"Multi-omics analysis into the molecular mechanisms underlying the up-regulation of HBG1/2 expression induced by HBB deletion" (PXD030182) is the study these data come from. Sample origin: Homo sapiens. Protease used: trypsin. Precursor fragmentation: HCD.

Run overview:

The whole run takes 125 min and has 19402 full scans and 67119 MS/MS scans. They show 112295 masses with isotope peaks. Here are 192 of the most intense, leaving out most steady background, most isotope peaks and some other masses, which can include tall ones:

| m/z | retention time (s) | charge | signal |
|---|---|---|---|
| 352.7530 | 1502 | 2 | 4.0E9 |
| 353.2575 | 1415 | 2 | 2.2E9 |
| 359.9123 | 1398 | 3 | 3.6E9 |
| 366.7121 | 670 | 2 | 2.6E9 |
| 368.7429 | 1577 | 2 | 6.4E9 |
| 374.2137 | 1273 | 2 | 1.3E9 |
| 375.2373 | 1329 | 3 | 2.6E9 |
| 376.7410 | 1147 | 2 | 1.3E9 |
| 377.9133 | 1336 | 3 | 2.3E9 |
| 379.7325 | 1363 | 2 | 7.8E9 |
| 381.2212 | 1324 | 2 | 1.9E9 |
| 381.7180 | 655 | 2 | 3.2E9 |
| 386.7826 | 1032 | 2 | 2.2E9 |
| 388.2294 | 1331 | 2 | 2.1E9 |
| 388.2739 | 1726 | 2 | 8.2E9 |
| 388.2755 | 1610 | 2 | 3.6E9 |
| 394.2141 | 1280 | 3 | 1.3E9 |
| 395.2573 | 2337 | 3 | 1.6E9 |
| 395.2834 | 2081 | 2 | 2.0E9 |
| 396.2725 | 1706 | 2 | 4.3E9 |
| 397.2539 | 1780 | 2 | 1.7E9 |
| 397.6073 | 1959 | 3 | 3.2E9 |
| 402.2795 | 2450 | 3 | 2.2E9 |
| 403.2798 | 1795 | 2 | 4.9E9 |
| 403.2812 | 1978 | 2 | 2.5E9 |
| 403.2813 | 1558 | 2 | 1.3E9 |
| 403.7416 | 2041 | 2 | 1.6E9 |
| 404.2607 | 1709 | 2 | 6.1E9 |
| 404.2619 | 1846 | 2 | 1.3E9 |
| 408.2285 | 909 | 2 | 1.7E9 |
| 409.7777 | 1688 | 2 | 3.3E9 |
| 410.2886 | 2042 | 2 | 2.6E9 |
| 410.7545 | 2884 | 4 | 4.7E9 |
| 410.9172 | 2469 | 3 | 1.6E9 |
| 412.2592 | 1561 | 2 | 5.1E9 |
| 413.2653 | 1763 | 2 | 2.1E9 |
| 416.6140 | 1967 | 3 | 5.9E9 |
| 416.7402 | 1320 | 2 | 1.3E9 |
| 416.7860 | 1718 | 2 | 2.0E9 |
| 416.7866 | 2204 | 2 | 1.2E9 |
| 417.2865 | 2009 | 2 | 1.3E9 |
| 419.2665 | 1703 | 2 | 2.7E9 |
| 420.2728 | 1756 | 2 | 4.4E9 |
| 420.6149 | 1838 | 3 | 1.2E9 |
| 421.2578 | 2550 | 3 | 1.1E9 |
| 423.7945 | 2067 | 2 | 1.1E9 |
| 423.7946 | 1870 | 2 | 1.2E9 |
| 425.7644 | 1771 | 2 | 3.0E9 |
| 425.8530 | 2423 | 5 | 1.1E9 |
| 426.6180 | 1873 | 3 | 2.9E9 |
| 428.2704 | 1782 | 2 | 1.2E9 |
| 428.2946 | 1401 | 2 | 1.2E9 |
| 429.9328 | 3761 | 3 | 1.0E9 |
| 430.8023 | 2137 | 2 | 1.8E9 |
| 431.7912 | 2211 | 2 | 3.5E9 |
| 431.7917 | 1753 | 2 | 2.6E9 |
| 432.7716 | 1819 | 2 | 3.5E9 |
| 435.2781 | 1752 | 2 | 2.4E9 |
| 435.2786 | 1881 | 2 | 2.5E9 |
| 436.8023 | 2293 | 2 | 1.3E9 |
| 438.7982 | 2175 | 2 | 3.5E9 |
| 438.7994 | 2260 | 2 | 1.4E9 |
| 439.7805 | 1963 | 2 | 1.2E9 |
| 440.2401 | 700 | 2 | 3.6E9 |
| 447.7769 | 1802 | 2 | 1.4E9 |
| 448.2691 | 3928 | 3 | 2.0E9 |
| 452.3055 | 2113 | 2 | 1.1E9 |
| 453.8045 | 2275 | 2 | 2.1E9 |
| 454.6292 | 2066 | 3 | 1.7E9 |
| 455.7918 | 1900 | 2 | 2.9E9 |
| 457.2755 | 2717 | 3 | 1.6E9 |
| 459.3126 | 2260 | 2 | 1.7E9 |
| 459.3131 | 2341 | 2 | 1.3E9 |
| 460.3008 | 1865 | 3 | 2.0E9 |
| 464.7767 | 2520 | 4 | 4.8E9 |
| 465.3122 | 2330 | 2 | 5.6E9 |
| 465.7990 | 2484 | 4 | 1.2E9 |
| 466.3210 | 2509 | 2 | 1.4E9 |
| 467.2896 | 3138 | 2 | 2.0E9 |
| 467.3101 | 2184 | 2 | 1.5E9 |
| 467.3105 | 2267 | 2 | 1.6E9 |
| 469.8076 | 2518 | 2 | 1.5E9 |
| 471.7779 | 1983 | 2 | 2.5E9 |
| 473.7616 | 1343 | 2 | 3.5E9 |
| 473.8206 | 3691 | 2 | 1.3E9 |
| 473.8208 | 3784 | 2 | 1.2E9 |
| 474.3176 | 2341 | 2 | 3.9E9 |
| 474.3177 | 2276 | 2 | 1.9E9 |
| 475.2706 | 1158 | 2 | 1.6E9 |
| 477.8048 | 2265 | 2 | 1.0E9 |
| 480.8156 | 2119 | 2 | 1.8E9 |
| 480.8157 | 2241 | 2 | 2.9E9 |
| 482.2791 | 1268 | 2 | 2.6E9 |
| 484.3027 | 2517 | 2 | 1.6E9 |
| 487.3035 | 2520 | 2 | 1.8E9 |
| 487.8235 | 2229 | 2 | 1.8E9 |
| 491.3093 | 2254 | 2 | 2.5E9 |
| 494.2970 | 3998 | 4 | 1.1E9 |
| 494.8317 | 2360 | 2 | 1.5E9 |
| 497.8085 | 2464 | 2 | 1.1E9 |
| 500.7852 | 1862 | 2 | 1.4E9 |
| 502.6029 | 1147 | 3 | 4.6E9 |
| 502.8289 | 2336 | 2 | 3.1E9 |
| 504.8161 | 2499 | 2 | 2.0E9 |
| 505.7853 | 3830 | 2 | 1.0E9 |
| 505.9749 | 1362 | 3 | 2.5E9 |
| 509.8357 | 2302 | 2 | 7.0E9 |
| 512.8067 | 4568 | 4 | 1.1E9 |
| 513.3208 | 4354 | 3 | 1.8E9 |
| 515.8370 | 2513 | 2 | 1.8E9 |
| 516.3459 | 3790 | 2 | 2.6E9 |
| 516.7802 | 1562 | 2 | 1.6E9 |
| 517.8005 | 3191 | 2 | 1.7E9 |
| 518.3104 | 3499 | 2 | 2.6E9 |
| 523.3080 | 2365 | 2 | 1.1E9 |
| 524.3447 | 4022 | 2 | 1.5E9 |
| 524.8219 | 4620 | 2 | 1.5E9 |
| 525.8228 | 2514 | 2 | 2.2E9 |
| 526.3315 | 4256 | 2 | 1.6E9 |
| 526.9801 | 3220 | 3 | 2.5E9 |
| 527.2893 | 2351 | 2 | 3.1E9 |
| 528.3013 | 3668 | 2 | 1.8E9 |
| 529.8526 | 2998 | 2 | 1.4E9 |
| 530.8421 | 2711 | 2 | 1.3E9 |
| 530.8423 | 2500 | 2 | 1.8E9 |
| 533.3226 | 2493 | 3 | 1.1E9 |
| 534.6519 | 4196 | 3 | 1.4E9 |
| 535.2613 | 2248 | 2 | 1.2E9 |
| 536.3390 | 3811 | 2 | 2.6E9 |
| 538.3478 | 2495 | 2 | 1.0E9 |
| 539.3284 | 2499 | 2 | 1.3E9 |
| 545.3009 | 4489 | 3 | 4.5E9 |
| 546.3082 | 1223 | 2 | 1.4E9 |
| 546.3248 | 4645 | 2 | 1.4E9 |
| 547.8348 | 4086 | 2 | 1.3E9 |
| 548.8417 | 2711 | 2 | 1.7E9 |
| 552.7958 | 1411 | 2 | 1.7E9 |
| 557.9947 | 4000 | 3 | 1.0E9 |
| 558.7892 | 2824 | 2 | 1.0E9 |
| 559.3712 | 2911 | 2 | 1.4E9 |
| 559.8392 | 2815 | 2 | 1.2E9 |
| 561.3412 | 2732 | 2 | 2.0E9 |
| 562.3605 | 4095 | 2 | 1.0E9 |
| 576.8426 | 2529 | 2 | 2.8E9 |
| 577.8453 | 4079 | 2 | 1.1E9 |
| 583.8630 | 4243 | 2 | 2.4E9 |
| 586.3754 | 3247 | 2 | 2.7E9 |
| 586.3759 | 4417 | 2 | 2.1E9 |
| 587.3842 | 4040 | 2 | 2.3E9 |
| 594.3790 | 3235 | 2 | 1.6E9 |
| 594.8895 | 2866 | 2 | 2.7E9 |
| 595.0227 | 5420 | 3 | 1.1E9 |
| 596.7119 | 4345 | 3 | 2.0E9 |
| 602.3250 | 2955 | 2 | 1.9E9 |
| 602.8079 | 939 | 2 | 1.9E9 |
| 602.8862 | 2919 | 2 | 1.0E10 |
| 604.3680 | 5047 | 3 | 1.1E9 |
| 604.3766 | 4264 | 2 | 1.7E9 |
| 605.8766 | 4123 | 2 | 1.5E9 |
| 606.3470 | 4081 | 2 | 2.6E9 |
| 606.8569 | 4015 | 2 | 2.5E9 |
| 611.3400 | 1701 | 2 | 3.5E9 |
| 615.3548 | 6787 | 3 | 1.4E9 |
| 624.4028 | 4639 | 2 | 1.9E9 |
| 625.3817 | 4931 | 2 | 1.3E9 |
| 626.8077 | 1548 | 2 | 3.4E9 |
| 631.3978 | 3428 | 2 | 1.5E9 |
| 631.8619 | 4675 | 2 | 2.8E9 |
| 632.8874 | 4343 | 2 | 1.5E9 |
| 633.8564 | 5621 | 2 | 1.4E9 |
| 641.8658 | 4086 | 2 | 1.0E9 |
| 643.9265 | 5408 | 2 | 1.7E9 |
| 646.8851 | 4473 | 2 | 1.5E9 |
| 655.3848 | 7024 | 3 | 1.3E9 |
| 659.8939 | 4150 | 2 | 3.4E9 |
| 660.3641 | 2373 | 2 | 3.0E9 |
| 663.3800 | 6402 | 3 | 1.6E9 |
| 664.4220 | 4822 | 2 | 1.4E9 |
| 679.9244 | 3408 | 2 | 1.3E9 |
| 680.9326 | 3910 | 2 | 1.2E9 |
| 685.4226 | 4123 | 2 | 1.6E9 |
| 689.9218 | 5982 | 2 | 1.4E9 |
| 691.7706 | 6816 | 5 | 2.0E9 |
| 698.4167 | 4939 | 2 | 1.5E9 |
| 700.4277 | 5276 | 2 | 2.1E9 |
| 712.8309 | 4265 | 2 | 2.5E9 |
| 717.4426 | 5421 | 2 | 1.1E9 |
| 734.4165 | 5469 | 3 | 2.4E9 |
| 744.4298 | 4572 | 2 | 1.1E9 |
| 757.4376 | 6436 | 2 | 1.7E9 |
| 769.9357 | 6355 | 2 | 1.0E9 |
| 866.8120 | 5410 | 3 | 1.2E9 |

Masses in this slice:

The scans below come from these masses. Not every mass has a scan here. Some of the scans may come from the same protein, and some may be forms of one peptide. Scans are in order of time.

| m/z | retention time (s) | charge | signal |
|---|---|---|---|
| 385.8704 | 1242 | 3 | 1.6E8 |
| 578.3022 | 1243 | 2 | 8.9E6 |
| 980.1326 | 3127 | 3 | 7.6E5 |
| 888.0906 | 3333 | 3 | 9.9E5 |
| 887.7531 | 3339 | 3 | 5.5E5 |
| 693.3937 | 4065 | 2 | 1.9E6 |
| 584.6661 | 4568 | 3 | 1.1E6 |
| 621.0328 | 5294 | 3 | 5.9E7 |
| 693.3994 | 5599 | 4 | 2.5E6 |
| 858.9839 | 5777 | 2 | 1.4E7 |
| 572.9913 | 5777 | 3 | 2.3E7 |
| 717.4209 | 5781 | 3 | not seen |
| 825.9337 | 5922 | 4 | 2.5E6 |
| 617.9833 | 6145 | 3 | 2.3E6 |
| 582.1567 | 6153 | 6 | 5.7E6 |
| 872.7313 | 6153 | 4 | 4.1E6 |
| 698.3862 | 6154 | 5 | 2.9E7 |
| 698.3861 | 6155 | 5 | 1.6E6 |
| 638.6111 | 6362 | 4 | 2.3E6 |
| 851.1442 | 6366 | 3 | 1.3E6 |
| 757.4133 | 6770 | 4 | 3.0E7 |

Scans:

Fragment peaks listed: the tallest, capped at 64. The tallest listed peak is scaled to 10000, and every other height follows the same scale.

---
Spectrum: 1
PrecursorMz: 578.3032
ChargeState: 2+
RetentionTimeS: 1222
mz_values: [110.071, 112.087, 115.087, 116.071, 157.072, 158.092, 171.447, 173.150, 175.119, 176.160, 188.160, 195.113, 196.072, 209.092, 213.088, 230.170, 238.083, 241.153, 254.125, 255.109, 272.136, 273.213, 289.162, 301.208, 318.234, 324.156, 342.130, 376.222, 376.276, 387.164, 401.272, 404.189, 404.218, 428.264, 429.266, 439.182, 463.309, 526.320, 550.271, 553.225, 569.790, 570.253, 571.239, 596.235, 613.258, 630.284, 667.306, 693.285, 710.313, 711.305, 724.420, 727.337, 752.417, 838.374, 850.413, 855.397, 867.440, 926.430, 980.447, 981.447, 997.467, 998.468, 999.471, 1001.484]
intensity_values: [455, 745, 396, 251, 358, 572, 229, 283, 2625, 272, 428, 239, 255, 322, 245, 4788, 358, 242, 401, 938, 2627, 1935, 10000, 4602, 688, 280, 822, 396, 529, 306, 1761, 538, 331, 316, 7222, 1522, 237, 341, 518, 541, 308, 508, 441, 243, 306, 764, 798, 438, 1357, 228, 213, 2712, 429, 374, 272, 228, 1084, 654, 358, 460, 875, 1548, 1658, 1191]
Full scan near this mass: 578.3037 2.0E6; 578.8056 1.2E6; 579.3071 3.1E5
Call: (+229.16)-AQPPEDNR
Confidence: very strong
Also possible: none close
Labelled peaks: 112.087 [R-NH3 immonium], 158.092 [y1-NH3], 175.119 [y1], 195.113 [internal-PP], 230.170 [intact tag], 272.136 [y2-NH3], 273.213 [a1], 289.162 [y2], 301.208 [b1], 324.156 [internal-PPE], 342.130 [internal-PED], 387.164 [y3-NH3], 401.272 [a2], 404.189 [y3], 429.266 [b2], 439.182 [internal-PPED], 526.320 [b3], 553.225 [internal-PPEDN], 569.790 [parent-NH3²⁺], 613.258 [y5-NH3], 630.284 [y5], 710.313 [y6-NH3], 724.420 [a5], 727.337 [y6], 752.417 [b5], 838.374 [y7-NH3], 850.413 [b6-NH3], 855.397 [y7], 867.440 [b6]

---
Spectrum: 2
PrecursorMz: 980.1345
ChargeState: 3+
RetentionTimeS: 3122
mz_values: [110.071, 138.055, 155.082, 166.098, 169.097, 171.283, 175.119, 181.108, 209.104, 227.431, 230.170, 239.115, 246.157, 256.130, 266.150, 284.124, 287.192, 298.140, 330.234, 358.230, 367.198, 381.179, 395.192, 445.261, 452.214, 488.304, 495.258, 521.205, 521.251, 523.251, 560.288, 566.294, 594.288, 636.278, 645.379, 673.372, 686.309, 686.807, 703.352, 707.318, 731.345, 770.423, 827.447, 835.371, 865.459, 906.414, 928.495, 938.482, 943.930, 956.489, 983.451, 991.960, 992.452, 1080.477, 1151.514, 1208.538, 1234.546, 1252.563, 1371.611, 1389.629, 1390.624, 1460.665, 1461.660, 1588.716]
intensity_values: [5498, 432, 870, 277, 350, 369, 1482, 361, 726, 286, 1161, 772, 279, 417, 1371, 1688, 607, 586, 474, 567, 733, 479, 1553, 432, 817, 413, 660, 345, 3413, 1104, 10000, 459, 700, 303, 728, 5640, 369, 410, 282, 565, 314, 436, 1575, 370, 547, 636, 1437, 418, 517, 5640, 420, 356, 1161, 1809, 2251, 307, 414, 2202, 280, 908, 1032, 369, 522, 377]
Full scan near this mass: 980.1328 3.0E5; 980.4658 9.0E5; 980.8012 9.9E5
Call: [+229.1629]-GASDLPGEPPAEGAAHTASSAQADC[+71.0371]TAR
Confidence: strong
Also possible: none close
Labelled peaks: 110.071 [H immonium], 155.082 [internal-PG], 169.097 [internal-PA], 175.119 [y1], 181.108 [internal-AH-CO], 209.104 [internal-AH], 230.170 [intact tag], 239.115 [internal-HT], 246.157 [y2], 266.150 [internal-PPA], 284.124 [internal-PGE], 287.192 [b1], 298.140 [internal-PAE], 330.234 [a2], 358.230 [b2], 381.179 [internal-PGEP], 395.192 [internal-EPPA], 445.261 [b3], 452.214 [internal-PPAEG], 521.251 [y4], 523.251 [internal-PPAEGA], 560.288 [b4], 636.278 [y5], 645.379 [a5], 673.372 [b5], 686.309 [y13-H2O²⁺], 686.807 [y13-NH3²⁺], 707.318 [y6], 770.423 [b6], 827.447 [b7], 835.371 [y7], 906.414 [y8], 928.495 [a8], 938.482 [b8-H2O], 956.489 [b8], 983.451 [y20-NH3²⁺], 991.960 [y20²⁺], 1080.477 [y10], 1151.514 [y11], 1234.546 [y12-H2O], 1252.563 [y12], 1371.611 [y13-H2O], 1389.629 [y13], 1390.624 [y13+i], 1460.665 [y14], 1461.660 [y14+i], 1588.716 [y16]

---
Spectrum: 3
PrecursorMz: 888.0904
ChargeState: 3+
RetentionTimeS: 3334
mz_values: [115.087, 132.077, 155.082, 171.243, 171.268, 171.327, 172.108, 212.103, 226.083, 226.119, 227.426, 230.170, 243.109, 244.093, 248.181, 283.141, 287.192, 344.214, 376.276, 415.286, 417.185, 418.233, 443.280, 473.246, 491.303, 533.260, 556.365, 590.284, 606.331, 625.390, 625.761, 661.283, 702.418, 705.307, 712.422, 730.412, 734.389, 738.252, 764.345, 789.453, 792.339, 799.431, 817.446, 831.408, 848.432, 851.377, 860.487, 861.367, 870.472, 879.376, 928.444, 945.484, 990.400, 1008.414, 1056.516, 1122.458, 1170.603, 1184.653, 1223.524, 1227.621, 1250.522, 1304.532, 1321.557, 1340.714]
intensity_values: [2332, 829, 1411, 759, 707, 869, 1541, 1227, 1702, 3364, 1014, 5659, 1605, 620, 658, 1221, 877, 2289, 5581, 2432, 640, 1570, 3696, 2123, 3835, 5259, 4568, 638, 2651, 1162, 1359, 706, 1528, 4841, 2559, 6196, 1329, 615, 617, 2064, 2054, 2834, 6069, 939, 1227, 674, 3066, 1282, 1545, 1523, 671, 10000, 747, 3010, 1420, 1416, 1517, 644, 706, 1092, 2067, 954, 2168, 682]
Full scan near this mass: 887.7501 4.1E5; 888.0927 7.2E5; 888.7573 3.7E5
Call: (+229.16)-GMN(+0.98)GDSSENQALGPQPNQDDK(+229.16) isolated at M+1
Confidence: strong
Also possible: none close
Labelled peaks: 155.082 [internal-GP], 212.103 [internal-PN], 226.083 [internal-EN-H2O], 226.119 [internal-PQ], 230.170 [intact tag], 243.109 [internal-NQ], 244.093 [internal-EN], 283.141 [internal-GPQ], 287.192 [b1], 376.276 [y1], 418.233 [b2], 473.246 [y6²⁺], 491.303 [y2], 533.260 [b3], 590.284 [b4], 606.331 [y3], 705.307 [b5], 734.389 [y4], 764.345 [a6], 792.339 [b6], 831.408 [y5-NH3], 848.432 [y5], 851.377 [a7], 861.367 [b7-H2O], 879.376 [b7], 945.484 [y6], 990.400 [b8-H2O], 1008.414 [b8], 1056.516 [y7-NH3], 1122.458 [b9], 1170.603 [y8], 1227.621 [y9], 1250.522 [b10], 1304.532 [b11-NH3], 1321.557 [b11], 1340.714 [y10]

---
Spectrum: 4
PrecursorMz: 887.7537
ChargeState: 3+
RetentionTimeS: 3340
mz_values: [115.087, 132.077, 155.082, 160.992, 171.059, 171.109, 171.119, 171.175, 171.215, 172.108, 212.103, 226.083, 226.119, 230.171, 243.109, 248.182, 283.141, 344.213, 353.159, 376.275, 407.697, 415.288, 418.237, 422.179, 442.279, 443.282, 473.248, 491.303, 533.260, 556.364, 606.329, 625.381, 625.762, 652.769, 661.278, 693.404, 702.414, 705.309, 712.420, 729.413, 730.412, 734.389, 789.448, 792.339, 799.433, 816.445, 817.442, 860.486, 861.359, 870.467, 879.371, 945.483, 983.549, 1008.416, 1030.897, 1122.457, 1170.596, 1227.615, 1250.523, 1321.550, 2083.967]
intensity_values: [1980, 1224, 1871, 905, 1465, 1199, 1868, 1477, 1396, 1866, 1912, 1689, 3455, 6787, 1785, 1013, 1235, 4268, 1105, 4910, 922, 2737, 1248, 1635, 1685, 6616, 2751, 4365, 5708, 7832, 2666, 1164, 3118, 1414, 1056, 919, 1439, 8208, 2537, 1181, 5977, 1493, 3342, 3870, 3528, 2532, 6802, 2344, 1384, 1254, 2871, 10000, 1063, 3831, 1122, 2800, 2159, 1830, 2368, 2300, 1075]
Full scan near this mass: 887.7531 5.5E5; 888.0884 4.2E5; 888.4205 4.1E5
Call: (+229.16)-GMN(+0.98)GDSSENQALGPQPNQDDK(+229.16)
Confidence: very strong
Also possible: none close
Labelled peaks: 230.171 [intact tag], 283.141 [internal-GPQ], 376.275 [y1], 418.237 [b2], 473.248 [y6²⁺], 491.303 [y2], 533.260 [b3], 606.329 [y3], 705.309 [b5], 734.389 [y4], 792.339 [b6], 861.359 [b7-H2O], 879.371 [b7], 945.483 [y6], 1008.416 [b8], 1122.457 [b9], 1170.596 [y8], 1227.615 [y9], 1250.523 [b10], 1321.550 [b11]

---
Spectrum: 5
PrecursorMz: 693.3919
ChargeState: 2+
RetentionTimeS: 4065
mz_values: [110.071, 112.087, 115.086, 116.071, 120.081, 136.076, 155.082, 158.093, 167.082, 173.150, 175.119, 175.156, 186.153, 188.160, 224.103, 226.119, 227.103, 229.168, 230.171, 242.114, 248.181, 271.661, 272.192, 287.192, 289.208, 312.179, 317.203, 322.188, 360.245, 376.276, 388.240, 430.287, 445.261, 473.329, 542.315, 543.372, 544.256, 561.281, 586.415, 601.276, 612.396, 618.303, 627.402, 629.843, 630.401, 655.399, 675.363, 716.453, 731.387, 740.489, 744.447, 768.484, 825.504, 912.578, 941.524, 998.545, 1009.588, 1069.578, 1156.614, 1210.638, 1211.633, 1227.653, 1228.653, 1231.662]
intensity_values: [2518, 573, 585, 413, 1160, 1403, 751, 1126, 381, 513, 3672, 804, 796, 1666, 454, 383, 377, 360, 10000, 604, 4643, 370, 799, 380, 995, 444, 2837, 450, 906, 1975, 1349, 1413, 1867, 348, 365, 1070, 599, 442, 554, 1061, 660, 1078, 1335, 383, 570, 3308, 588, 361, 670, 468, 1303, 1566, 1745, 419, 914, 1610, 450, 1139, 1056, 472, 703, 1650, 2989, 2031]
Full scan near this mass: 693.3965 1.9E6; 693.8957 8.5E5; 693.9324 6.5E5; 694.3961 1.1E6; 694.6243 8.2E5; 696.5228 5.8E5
Call: (+229.16)-SAGPLLGPSMAR
Confidence: very strong
Also possible: none close
Labelled peaks: 112.087 [R-NH3 immonium], 158.093 [y1-NH3], 175.119 [y1], 224.103 [internal-GPS-H2O], 226.119 [internal-AGP], 230.171 [intact tag], 242.114 [internal-GPS], 289.208 [a1], 317.203 [b1], 360.245 [a2], 388.240 [b2], 445.261 [b3], 542.315 [b4], 544.256 [y5-NH3], 561.281 [y5], 601.276 [y6-NH3], 618.303 [y6], 627.402 [a5], 655.399 [b5], 731.387 [y7], 740.489 [a6], 768.484 [b6], 825.504 [b7], 941.524 [y9], 998.545 [y10], 1009.588 [b9], 1069.578 [y11]

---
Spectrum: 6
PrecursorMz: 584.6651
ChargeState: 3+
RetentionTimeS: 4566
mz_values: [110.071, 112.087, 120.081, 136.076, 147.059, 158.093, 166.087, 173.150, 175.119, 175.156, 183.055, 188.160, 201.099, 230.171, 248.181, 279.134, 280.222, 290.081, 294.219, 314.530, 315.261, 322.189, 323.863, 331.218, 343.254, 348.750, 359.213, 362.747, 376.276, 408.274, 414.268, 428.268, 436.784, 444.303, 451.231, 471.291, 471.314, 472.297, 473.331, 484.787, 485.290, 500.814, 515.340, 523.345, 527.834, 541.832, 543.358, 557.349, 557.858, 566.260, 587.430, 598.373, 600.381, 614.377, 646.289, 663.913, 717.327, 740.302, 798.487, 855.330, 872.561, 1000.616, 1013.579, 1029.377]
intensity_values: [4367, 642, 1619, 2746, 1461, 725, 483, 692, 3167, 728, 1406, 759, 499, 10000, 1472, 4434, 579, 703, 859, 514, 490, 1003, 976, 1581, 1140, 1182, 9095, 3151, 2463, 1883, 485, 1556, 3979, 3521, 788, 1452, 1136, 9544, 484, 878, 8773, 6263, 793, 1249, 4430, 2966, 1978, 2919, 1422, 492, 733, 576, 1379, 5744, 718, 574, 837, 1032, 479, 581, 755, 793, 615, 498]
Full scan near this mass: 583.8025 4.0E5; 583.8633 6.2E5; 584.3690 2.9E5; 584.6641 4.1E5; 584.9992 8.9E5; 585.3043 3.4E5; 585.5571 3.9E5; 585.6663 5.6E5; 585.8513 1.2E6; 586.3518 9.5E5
Call: (+229.16)-K(+229.16)AVDAGLNVM(+15.99)PY
Confidence: very strong
Also possible: none close
Labelled peaks: 136.076 [Y immonium], 230.171 [intact tag], 279.134 [y2], 294.219 [b1²⁺], 428.268 [b4-NH3²⁺], 436.784 [b4²⁺], 472.297 [b5²⁺], 500.814 [b6²⁺], 557.349 [b7²⁺], 587.430 [b1], 614.377 [b8²⁺], 663.913 [b9²⁺], 872.561 [b4], 1000.616 [b6]

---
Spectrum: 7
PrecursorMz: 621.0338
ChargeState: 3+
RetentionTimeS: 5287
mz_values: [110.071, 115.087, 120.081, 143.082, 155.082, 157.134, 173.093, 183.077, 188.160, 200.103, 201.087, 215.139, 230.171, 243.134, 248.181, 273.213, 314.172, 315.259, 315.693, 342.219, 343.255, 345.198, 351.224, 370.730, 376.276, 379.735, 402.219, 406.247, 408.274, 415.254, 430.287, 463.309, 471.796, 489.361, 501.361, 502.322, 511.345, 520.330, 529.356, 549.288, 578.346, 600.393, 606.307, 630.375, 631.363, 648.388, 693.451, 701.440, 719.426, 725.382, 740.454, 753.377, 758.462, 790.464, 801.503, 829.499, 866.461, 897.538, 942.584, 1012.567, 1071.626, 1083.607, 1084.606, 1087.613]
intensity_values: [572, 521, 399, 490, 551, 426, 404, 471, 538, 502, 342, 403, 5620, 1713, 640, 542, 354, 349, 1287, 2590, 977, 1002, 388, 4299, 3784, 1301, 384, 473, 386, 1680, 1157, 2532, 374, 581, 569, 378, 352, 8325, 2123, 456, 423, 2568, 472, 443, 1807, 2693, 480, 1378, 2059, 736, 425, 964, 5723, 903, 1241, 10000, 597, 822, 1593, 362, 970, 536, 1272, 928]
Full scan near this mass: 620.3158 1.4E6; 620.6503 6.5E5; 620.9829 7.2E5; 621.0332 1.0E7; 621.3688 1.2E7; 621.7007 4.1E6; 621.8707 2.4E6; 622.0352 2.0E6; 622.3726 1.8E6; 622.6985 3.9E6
Call: (+229.16)-ISVATGALEAAQGSK(+229.16)
Confidence: very strong
Also possible: none close
Labelled peaks: 115.087 [internal-AA-CO], 143.082 [internal-AA], 155.082 [internal-AT-H2O], 173.093 [internal-AT], 183.077 [internal-EA-H2O], 200.103 [internal-AQ], 201.087 [internal-EA], 215.139 [internal-LE-CO], 230.171 [intact tag], 243.134 [internal-LE], 314.172 [internal-ALE], 315.259 [a1], 315.693 [y4-H2O²⁺], 343.255 [b1], 376.276 [y1], 430.287 [b2], 463.309 [y2], 501.361 [a3], 502.322 [y3-H2O], 511.345 [b3-H2O], 520.330 [y3], 529.356 [b3], 600.393 [b4], 630.375 [y4-H2O], 648.388 [y4], 701.440 [b5], 719.426 [y5], 740.454 [b6-H2O], 758.462 [b6], 790.464 [y6], 801.503 [a7], 829.499 [b7], 942.584 [b8], 1071.626 [b9]
Apparently also in the isolation window: (+229.16)-DGFGFIK(+229.16) (2+, m/z 621.37): 402.219 [b2], 489.361 [y2], 549.288 [b3], 606.307 [b4], 693.451 [y4], 753.377 [b5], 866.461 [b6], 897.538 [y6]

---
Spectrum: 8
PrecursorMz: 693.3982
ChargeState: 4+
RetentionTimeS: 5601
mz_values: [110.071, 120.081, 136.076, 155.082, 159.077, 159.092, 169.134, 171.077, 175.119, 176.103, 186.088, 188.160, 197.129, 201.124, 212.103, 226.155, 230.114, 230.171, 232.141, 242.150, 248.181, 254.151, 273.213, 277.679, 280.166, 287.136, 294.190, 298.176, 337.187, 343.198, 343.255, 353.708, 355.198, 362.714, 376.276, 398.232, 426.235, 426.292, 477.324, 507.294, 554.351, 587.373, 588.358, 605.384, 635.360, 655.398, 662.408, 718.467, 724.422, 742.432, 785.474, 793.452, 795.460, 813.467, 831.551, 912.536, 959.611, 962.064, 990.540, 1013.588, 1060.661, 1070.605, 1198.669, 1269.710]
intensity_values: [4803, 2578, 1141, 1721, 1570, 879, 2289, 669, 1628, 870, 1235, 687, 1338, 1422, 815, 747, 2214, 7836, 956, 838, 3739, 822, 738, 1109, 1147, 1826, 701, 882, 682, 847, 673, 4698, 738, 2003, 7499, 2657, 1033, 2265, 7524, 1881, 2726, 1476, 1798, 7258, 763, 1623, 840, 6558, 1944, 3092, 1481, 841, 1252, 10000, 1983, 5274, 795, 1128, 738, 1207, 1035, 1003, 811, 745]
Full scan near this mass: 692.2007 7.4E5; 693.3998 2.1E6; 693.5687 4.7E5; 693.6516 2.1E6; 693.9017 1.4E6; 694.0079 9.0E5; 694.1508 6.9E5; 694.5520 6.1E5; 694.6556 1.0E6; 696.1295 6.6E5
Call: (+229.16)-PVQTSAVTGQASTGPVTQIIQTK(+229.16)
Confidence: very strong
Also possible: none close
Labelled peaks: 155.082 [internal-GP], 159.077 [internal-SA], 169.134 [internal-PV-CO], 186.088 [internal-GQ], 197.129 [internal-PV], 201.124 [internal-VT], 212.103 [internal-QT-H2O], 230.114 [internal-QT], 230.171 [intact tag], 242.150 [internal-QI], 254.151 [internal-GPV], 280.166 [internal-PVT-H2O], 287.136 [internal-TGQ], 294.190 [y3-H2O²⁺], 298.176 [internal-PVT], 343.198 [internal-TQI], 355.198 [internal-TGPV], 376.276 [y1], 426.235 [internal-PVTQ], 426.292 [b2], 477.324 [y2], 554.351 [b3], 587.373 [y3-H2O], 588.358 [y3-NH3], 605.384 [y3], 655.398 [b4], 718.467 [y4], 724.422 [b5-H2O], 742.432 [b5], 785.474 [a6], 795.460 [b6-H2O], 813.467 [b6], 831.551 [y5], 912.536 [b7], 959.611 [y6], 1013.588 [b8], 1060.661 [y7], 1070.605 [b9], 1198.669 [b10], 1269.710 [b11]

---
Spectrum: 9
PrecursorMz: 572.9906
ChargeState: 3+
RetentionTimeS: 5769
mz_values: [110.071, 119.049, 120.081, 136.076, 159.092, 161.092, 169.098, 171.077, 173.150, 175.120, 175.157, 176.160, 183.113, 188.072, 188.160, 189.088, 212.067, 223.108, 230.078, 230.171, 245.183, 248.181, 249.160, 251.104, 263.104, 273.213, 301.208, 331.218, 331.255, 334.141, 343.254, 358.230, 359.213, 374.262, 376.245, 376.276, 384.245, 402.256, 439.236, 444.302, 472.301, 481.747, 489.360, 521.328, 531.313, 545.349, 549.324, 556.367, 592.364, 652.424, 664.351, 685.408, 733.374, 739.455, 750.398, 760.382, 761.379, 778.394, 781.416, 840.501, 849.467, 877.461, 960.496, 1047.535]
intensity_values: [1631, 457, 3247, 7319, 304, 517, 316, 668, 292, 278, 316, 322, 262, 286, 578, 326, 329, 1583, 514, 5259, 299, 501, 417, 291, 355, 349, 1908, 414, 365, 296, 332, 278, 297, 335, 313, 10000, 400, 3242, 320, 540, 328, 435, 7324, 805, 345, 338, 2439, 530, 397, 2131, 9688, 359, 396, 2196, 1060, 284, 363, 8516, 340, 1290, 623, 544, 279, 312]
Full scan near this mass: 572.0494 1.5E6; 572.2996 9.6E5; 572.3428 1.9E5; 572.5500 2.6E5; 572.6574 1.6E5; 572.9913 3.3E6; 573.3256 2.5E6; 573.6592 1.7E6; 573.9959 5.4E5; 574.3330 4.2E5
Call: (+229.16)-ATFDNVTSYLK(+229.16)
Confidence: very strong
Also possible: none close
Labelled peaks: 120.081 [F immonium], 136.076 [Y immonium], 161.092 [internal-TS-CO], 171.077 [internal-TS-H2O], 189.088 [internal-TS], 223.108 [internal-SY-CO], 230.078 [internal-DN], 230.171 [intact tag], 245.183 [y2²⁺], 251.104 [internal-SY], 263.104 [internal-FD], 273.213 [a1], 301.208 [b1], 374.262 [a2], 376.276 [y1], 384.245 [b2-H2O], 402.256 [b2], 489.360 [y2], 521.328 [a3], 531.313 [b3-H2O], 549.324 [b3], 652.424 [y3], 664.351 [b4], 739.455 [y4], 750.398 [a5], 760.382 [b5-H2O], 778.394 [b5], 840.501 [y5], 849.467 [a6], 877.461 [b6], 960.496 [b7-H2O], 1047.535 [b8-H2O]

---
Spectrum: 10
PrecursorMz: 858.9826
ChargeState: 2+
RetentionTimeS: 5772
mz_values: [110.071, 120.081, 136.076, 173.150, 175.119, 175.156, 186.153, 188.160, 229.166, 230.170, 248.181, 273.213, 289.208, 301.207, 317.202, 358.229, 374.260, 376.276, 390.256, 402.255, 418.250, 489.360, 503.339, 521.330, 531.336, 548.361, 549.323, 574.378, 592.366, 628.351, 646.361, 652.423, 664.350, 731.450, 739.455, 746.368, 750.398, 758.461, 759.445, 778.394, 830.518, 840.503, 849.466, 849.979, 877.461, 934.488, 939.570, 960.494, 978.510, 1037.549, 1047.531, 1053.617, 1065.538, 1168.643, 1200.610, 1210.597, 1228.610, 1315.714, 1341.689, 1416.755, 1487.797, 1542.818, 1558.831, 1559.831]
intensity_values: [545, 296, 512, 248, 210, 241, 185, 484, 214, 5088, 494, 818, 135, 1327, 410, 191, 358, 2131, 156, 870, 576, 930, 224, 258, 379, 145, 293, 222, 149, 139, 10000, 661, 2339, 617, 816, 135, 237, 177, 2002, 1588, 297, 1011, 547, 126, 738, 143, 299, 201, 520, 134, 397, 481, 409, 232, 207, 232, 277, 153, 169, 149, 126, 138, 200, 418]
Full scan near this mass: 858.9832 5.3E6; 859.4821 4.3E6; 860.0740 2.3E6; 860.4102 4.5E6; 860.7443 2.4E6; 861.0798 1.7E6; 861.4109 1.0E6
Same neutral mass as scan 9, at another charge and at about the same time. Shared peaks include scan 9's b4, b5, b6, y1, y2, y3, y4 and y5.
Call: (+229.16)-ATFDNVTSYLK(+229.16)
Confidence: very strong
Also possible: none close
Labelled peaks: 120.081 [F immonium], 136.076 [Y immonium], 230.170 [intact tag], 273.213 [a1], 301.207 [b1], 374.260 [a2], 376.276 [y1], 402.255 [b2], 489.360 [y2], 521.330 [a3], 549.323 [b3], 652.423 [y3], 664.350 [b4], 739.455 [y4], 750.398 [a5], 778.394 [b5], 840.503 [y5], 849.466 [a6], 849.979 [parent-H2O²⁺], 877.461 [b6], 939.570 [y6], 960.494 [b7-H2O], 978.510 [b7], 1037.549 [a8], 1047.531 [b8-H2O], 1053.617 [y7], 1065.538 [b8], 1168.643 [y8], 1200.610 [a9], 1210.597 [b9-H2O], 1228.610 [b9], 1315.714 [y9], 1341.689 [b10], 1416.755 [y10]

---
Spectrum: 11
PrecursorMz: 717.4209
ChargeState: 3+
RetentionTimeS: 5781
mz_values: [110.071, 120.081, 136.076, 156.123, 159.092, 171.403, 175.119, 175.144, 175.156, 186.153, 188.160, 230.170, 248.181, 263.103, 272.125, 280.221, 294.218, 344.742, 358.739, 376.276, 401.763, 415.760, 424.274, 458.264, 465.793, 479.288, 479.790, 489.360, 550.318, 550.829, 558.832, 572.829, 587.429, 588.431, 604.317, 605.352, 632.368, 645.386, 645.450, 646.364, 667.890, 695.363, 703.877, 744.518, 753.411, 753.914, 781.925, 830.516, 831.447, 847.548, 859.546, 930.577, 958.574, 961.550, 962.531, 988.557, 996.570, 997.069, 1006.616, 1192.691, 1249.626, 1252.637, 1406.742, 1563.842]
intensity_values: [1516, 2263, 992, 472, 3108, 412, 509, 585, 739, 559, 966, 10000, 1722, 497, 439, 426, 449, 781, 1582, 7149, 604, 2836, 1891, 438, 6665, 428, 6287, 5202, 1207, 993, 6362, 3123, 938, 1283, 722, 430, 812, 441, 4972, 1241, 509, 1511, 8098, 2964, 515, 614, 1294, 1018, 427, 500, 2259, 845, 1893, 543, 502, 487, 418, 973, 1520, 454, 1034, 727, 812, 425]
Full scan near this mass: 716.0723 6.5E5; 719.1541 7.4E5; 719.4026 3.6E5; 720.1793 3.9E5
Call: (+229.16)-K(+229.16)ENQWFDVGVIK(+229.16)
Confidence: strong
Also possible: none close
Labelled peaks: 120.081 [F immonium], 159.092 [W immonium], 230.170 [intact tag], 263.103 [internal-FD], 272.125 [internal-DVG], 294.218 [b1²⁺], 358.739 [b2²⁺], 376.276 [y1], 415.760 [b3²⁺], 479.790 [b4²⁺], 489.360 [y2], 572.829 [b5²⁺], 587.429 [b1], 588.431 [y3], 645.450 [y4], 646.364 [b6²⁺], 695.363 [b7-NH3²⁺], 703.877 [b7²⁺], 744.518 [y5], 753.411 [b8²⁺], 753.914 [b8²⁺+i], 781.925 [b9²⁺], 830.516 [b3], 859.546 [y6], 930.577 [a4], 958.574 [b4], 1006.616 [y7], 1192.691 [y8], 1406.742 [b7], 1563.842 [y11]

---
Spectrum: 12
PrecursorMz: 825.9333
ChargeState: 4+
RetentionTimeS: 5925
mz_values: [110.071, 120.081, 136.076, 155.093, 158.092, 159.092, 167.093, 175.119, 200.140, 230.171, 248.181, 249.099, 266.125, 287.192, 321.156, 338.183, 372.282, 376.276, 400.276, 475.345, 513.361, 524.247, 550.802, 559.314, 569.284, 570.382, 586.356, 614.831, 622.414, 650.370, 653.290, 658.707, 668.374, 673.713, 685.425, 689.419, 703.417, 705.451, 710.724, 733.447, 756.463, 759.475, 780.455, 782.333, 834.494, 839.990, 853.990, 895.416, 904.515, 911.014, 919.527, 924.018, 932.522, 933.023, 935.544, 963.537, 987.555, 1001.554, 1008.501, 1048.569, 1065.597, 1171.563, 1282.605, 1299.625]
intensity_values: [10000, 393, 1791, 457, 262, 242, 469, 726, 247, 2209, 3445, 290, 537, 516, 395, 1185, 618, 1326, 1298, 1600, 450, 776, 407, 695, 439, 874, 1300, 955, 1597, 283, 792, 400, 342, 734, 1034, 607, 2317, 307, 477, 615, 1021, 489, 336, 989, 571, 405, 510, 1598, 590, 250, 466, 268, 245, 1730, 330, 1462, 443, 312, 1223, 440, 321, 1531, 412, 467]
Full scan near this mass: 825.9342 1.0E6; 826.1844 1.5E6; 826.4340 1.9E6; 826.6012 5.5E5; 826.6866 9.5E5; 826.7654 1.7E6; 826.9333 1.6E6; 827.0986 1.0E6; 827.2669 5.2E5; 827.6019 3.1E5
Call: (+229.16)-GIWVAYEK(+229.16)PGFTGHQYLLEEGEYR
Confidence: very strong
Also possible: none close
Labelled peaks: 110.071 [H immonium], 120.081 [F immonium], 136.076 [Y immonium], 158.092 [y1-NH3], 159.092 [W immonium], 175.119 [y1], 230.171 [intact tag], 266.125 [internal-HQ], 287.192 [b1], 321.156 [y2-NH3], 338.183 [y2], 372.282 [a2], 400.276 [b2], 524.247 [y4], 586.356 [b3], 650.370 [internal-YEK(+229.16)], 653.290 [y5], 685.425 [b4], 703.417 [b8²⁺], 710.724 [b15³⁺], 756.463 [b5], 780.455 [b10²⁺], 782.333 [y6], 853.990 [b11²⁺], 895.416 [y7], 904.515 [b12²⁺], 919.527 [b6], 924.018 [b13-H2O²⁺], 933.023 [b13²⁺], 1001.554 [b14²⁺], 1008.501 [y8], 1048.569 [b7], 1171.563 [y9], 1282.605 [y10-NH3], 1299.625 [y10]

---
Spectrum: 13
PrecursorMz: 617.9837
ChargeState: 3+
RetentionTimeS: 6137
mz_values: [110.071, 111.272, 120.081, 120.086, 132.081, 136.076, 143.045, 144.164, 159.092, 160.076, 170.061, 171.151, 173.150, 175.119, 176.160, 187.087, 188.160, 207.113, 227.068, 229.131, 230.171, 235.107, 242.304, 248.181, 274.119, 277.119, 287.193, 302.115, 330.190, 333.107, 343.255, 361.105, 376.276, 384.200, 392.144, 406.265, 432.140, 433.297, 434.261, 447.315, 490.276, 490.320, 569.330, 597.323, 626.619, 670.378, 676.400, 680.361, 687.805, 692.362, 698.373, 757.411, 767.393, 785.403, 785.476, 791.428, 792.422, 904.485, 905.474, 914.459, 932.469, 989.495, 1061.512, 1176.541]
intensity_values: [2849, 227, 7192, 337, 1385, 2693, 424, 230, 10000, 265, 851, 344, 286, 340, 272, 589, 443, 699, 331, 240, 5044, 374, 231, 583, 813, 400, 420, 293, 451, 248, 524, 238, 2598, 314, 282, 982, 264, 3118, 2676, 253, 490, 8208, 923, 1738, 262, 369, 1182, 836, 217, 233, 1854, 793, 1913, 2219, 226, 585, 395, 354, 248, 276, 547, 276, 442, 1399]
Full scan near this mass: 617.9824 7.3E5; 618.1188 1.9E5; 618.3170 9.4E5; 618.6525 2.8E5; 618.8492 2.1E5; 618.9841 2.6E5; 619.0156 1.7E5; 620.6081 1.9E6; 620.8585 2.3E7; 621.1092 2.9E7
Call: (+229.16)-GFYTSFEDWGGK(+229.16)
Confidence: very strong
Also possible: none close
Labelled peaks: 120.081 [F immonium], 136.076 [Y immonium], 159.092 [W immonium], 207.113 [internal-SF-CO], 230.171 [intact tag], 235.107 [internal-SF], 274.119 [internal-DW-CO], 277.119 [internal-FE], 287.193 [b1], 302.115 [internal-DW], 330.190 [y4-NH3²⁺], 376.276 [y1], 392.144 [internal-FED], 406.265 [a2], 433.297 [y2], 434.261 [b2], 490.320 [y3], 569.330 [a3], 597.323 [b3], 670.378 [a4], 676.400 [y4], 680.361 [b4-H2O], 698.373 [b4], 757.411 [a5], 767.393 [b5-H2O], 785.403 [b5], 791.428 [y5], 914.459 [b6-H2O], 932.469 [b6], 1061.512 [b7], 1176.541 [b8]

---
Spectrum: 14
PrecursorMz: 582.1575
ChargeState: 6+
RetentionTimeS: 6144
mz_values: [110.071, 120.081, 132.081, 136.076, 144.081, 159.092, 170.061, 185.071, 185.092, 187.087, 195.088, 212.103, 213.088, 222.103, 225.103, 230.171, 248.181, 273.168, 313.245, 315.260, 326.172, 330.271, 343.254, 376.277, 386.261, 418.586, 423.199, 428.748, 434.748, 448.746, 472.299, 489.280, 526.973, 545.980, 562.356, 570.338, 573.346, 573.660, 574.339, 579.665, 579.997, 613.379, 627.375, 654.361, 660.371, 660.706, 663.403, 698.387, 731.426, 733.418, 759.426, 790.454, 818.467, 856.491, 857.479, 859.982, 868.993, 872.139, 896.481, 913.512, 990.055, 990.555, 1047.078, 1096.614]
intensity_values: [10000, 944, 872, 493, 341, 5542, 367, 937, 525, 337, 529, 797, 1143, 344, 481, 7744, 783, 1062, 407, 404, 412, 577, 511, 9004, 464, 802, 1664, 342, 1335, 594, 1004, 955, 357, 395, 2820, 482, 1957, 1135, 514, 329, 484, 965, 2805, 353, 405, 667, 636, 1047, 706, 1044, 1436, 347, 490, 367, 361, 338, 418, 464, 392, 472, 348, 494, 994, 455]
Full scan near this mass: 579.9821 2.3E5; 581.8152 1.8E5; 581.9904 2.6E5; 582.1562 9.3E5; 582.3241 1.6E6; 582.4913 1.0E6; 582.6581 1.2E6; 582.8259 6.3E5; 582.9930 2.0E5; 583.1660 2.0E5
Call: (+229.16)-IETWHK(+229.16)PDLGTLENVHGLDPNTWK(+229.16)
Confidence: very strong
Also possible: none close
Labelled peaks: 110.071 [H immonium], 159.092 [W immonium], 185.092 [internal-PD-CO], 195.088 [internal-HG], 212.103 [internal-PN], 213.088 [internal-PD], 230.171 [intact tag], 273.168 [y2-NH3²⁺], 315.260 [a1], 326.172 [internal-PDL], 343.254 [b1], 376.277 [y1], 418.586 [b6³⁺], 423.199 [internal-HGLD], 428.748 [y5-H2O²⁺], 448.746 [b5²⁺], 472.299 [b2], 489.280 [b8³⁺], 526.973 [b9³⁺], 545.980 [b10³⁺], 562.356 [y2], 573.346 [b3], 579.665 [b11³⁺], 579.997 [b11³⁺+i], 627.375 [b6²⁺], 660.371 [b13³⁺], 660.706 [b13³⁺+i], 663.403 [y3], 698.387 [y10²⁺], 731.426 [a4], 733.418 [b8²⁺], 759.426 [b4], 818.467 [b10²⁺], 856.491 [y5-H2O], 857.479 [y5-NH3], 859.982 [b11-H2O²⁺], 868.993 [b11²⁺], 872.139 [b19³⁺], 896.481 [b5], 990.055 [b13²⁺], 990.555 [b13²⁺+i], 1047.078 [b14²⁺], 1096.614 [b15²⁺]

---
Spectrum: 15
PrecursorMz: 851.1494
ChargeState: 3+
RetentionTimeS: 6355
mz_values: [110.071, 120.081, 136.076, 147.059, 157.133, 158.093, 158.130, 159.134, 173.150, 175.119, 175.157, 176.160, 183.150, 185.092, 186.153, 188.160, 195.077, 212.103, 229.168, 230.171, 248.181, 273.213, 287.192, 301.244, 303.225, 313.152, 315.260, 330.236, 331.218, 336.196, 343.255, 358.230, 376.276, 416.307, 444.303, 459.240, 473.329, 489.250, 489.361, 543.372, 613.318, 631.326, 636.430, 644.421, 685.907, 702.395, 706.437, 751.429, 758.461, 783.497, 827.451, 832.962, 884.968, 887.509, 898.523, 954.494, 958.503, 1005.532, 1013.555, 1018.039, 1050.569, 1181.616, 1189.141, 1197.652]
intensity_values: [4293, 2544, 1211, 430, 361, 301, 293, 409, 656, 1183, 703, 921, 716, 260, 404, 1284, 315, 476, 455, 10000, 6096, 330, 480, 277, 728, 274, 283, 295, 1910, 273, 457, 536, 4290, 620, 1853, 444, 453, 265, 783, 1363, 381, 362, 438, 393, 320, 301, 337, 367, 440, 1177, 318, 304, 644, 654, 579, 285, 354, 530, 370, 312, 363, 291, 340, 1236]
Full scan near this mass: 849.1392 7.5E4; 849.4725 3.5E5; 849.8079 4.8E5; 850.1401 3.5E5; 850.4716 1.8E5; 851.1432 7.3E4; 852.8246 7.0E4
Call: (+229.16)-TIVTNEYMK(+229.16)DDFFIK(+229.16)
Confidence: strong
Also possible: none close
Labelled peaks: 120.081 [F immonium], 136.076 [Y immonium], 230.171 [intact tag], 303.225 [a1], 331.218 [b1], 376.276 [y1], 416.307 [a2], 444.303 [b2], 489.361 [y2], 543.372 [b3], 636.430 [y3], 644.421 [b4], 685.907 [y7²⁺], 751.429 [y8²⁺], 758.461 [b5], 783.497 [y4], 827.451 [b10²⁺], 832.962 [y9²⁺], 884.968 [b11²⁺], 887.509 [b6], 898.523 [y5], 954.494 [y11²⁺], 958.503 [b12²⁺], 1013.555 [y6], 1050.569 [b7], 1181.616 [b8]

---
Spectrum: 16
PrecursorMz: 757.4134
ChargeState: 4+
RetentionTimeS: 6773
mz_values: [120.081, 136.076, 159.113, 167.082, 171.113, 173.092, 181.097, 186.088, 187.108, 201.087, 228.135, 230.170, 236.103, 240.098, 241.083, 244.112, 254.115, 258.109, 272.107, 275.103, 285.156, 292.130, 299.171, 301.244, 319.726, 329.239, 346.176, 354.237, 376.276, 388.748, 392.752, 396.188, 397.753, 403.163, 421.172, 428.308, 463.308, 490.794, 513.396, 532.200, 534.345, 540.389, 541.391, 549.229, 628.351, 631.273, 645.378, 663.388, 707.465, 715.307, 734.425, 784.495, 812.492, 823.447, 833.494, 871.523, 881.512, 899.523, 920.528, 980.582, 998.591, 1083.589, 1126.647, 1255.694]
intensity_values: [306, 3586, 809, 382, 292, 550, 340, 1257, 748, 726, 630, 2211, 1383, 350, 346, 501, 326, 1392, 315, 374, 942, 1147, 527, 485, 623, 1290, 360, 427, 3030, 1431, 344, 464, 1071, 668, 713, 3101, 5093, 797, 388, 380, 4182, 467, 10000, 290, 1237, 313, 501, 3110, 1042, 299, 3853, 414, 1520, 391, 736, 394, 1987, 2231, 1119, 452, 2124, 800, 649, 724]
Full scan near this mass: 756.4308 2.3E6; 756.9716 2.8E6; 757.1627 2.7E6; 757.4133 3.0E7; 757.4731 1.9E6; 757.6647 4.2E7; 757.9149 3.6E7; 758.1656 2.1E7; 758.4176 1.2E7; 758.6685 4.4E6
Call: [+229.1629]-VVLPC[+71.0371]SVQEYQVGQLYSVAEASK[+229.1629]
Confidence: strong
Also possible: none close
Labelled peaks: 136.076 [Y immonium], 159.113 [internal-SV-CO], 171.113 [internal-VA], 173.092 [internal-AE-CO], 186.088 [internal-GQ], 187.108 [internal-SV], 201.087 [internal-AE], 228.135 [internal-VQ], 230.170 [intact tag], 240.098 [internal-QE-H2O], 244.112 [internal-PC[+71.0371]-CO], 258.109 [internal-QE], 272.107 [internal-PC[+71.0371]], 285.156 [internal-QVG], 292.130 [internal-YQ], 299.171 [internal-GQL], 301.244 [a1], 329.239 [b1], 376.276 [y1], 403.163 [internal-QEY-H2O], 421.172 [internal-QEY], 428.308 [b2], 463.308 [y2], 513.396 [a3], 534.345 [y3], 541.391 [b3], 549.229 [internal-QEYQ], 645.378 [y4-H2O], 663.388 [y4], 715.307 [internal-PC[+71.0371]SVQE], 734.425 [y5], 784.495 [a5], 812.492 [b5], 833.494 [y6], 871.523 [a6], 881.512 [b6-H2O], 899.523 [b6], 920.528 [y7], 980.582 [b7-H2O], 998.591 [b7], 1083.589 [y8], 1126.647 [b8], 1255.694 [b9]

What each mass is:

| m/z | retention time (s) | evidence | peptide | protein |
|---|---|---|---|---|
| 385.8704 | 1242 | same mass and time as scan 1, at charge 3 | (+229.16)-AQPPEDNR | CRYBG1 |
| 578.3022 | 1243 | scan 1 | (+229.16)-AQPPEDNR | CRYBG1 |
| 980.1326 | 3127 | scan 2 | [+229.1629]-GASDLPGEPPAEGAAHTASSAQADC[+71.0371]TAR | CRYBG1 |
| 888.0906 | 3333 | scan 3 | (+229.16)-GMN(+0.98)GDSSENQALGPQPNQDDK(+229.16) isolated at M+1 | CRYBG1 |
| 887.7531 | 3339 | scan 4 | (+229.16)-GMN(+0.98)GDSSENQALGPQPNQDDK(+229.16) | CRYBG1 |
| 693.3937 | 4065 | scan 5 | (+229.16)-SAGPLLGPSMAR | HCFC1 |
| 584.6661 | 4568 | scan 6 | (+229.16)-K(+229.16)AVDAGLNVM(+15.99)PY | ACO1 |
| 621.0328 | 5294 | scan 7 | (+229.16)-ISVATGALEAAQGSK(+229.16) | HCFC1 |
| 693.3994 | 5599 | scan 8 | (+229.16)-PVQTSAVTGQASTGPVTQIIQTK(+229.16) | HCFC1 |
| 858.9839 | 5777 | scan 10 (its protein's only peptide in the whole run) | (+229.16)-ATFDNVTSYLK(+229.16) | WDR4 (rests on one peptide) |
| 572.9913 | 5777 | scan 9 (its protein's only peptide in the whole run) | (+229.16)-ATFDNVTSYLK(+229.16) | WDR4 (rests on one peptide) |
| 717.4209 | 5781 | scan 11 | (+229.16)-K(+229.16)ENQWFDVGVIK(+229.16) | HCFC1 |
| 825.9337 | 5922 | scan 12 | (+229.16)-GIWVAYEK(+229.16)PGFTGHQYLLEEGEYR | CRYBG1 |
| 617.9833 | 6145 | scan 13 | (+229.16)-GFYTSFEDWGGK(+229.16) | CRYBG1 |
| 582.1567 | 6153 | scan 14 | (+229.16)-IETWHK(+229.16)PDLGTLENVHGLDPNTWK(+229.16) | PITPNB |
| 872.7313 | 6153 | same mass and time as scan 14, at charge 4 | (+229.16)-IETWHK(+229.16)PDLGTLENVHGLDPNTWK(+229.16) | PITPNB |
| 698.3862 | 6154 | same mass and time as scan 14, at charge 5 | (+229.16)-IETWHK(+229.16)PDLGTLENVHGLDPNTWK(+229.16) | PITPNB |
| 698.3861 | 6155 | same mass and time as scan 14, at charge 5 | (+229.16)-IETWHK(+229.16)PDLGTLENVHGLDPNTWK(+229.16) | PITPNB |
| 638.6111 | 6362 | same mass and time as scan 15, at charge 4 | (+229.16)-TIVTNEYMK(+229.16)DDFFIK(+229.16) | PITPNB |
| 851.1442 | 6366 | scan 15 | (+229.16)-TIVTNEYMK(+229.16)DDFFIK(+229.16) | PITPNB |
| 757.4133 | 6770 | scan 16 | [+229.1629]-VVLPC[+71.0371]SVQEYQVGQLYSVAEASK[+229.1629] | PITPNB |

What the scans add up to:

- Scans 1, 2, 3, 4, 12 and 13: 5 peptides of Beta/gamma crystallin domain-containing protein 1 (CRYBG1, Q9Y4K1). These scans cover residues 107-114, 338-365, 766-786, 1679-1702 and 1790-1801 of its 2131 residues.
- Scans 5, 7, 8 and 11: 4 peptides of Host cell factor 1 (HCFC1, P51610). These scans cover residues 691-713, 1149-1163, 1188-1199 and 1808-1819 of its 2035 residues.
- Scans 14, 15 and 16: 3 peptides of Phosphatidylinositol transfer protein beta isoform (PITPNB, P48739). These scans cover residues 9-31 and 96-134 of its 271 residues.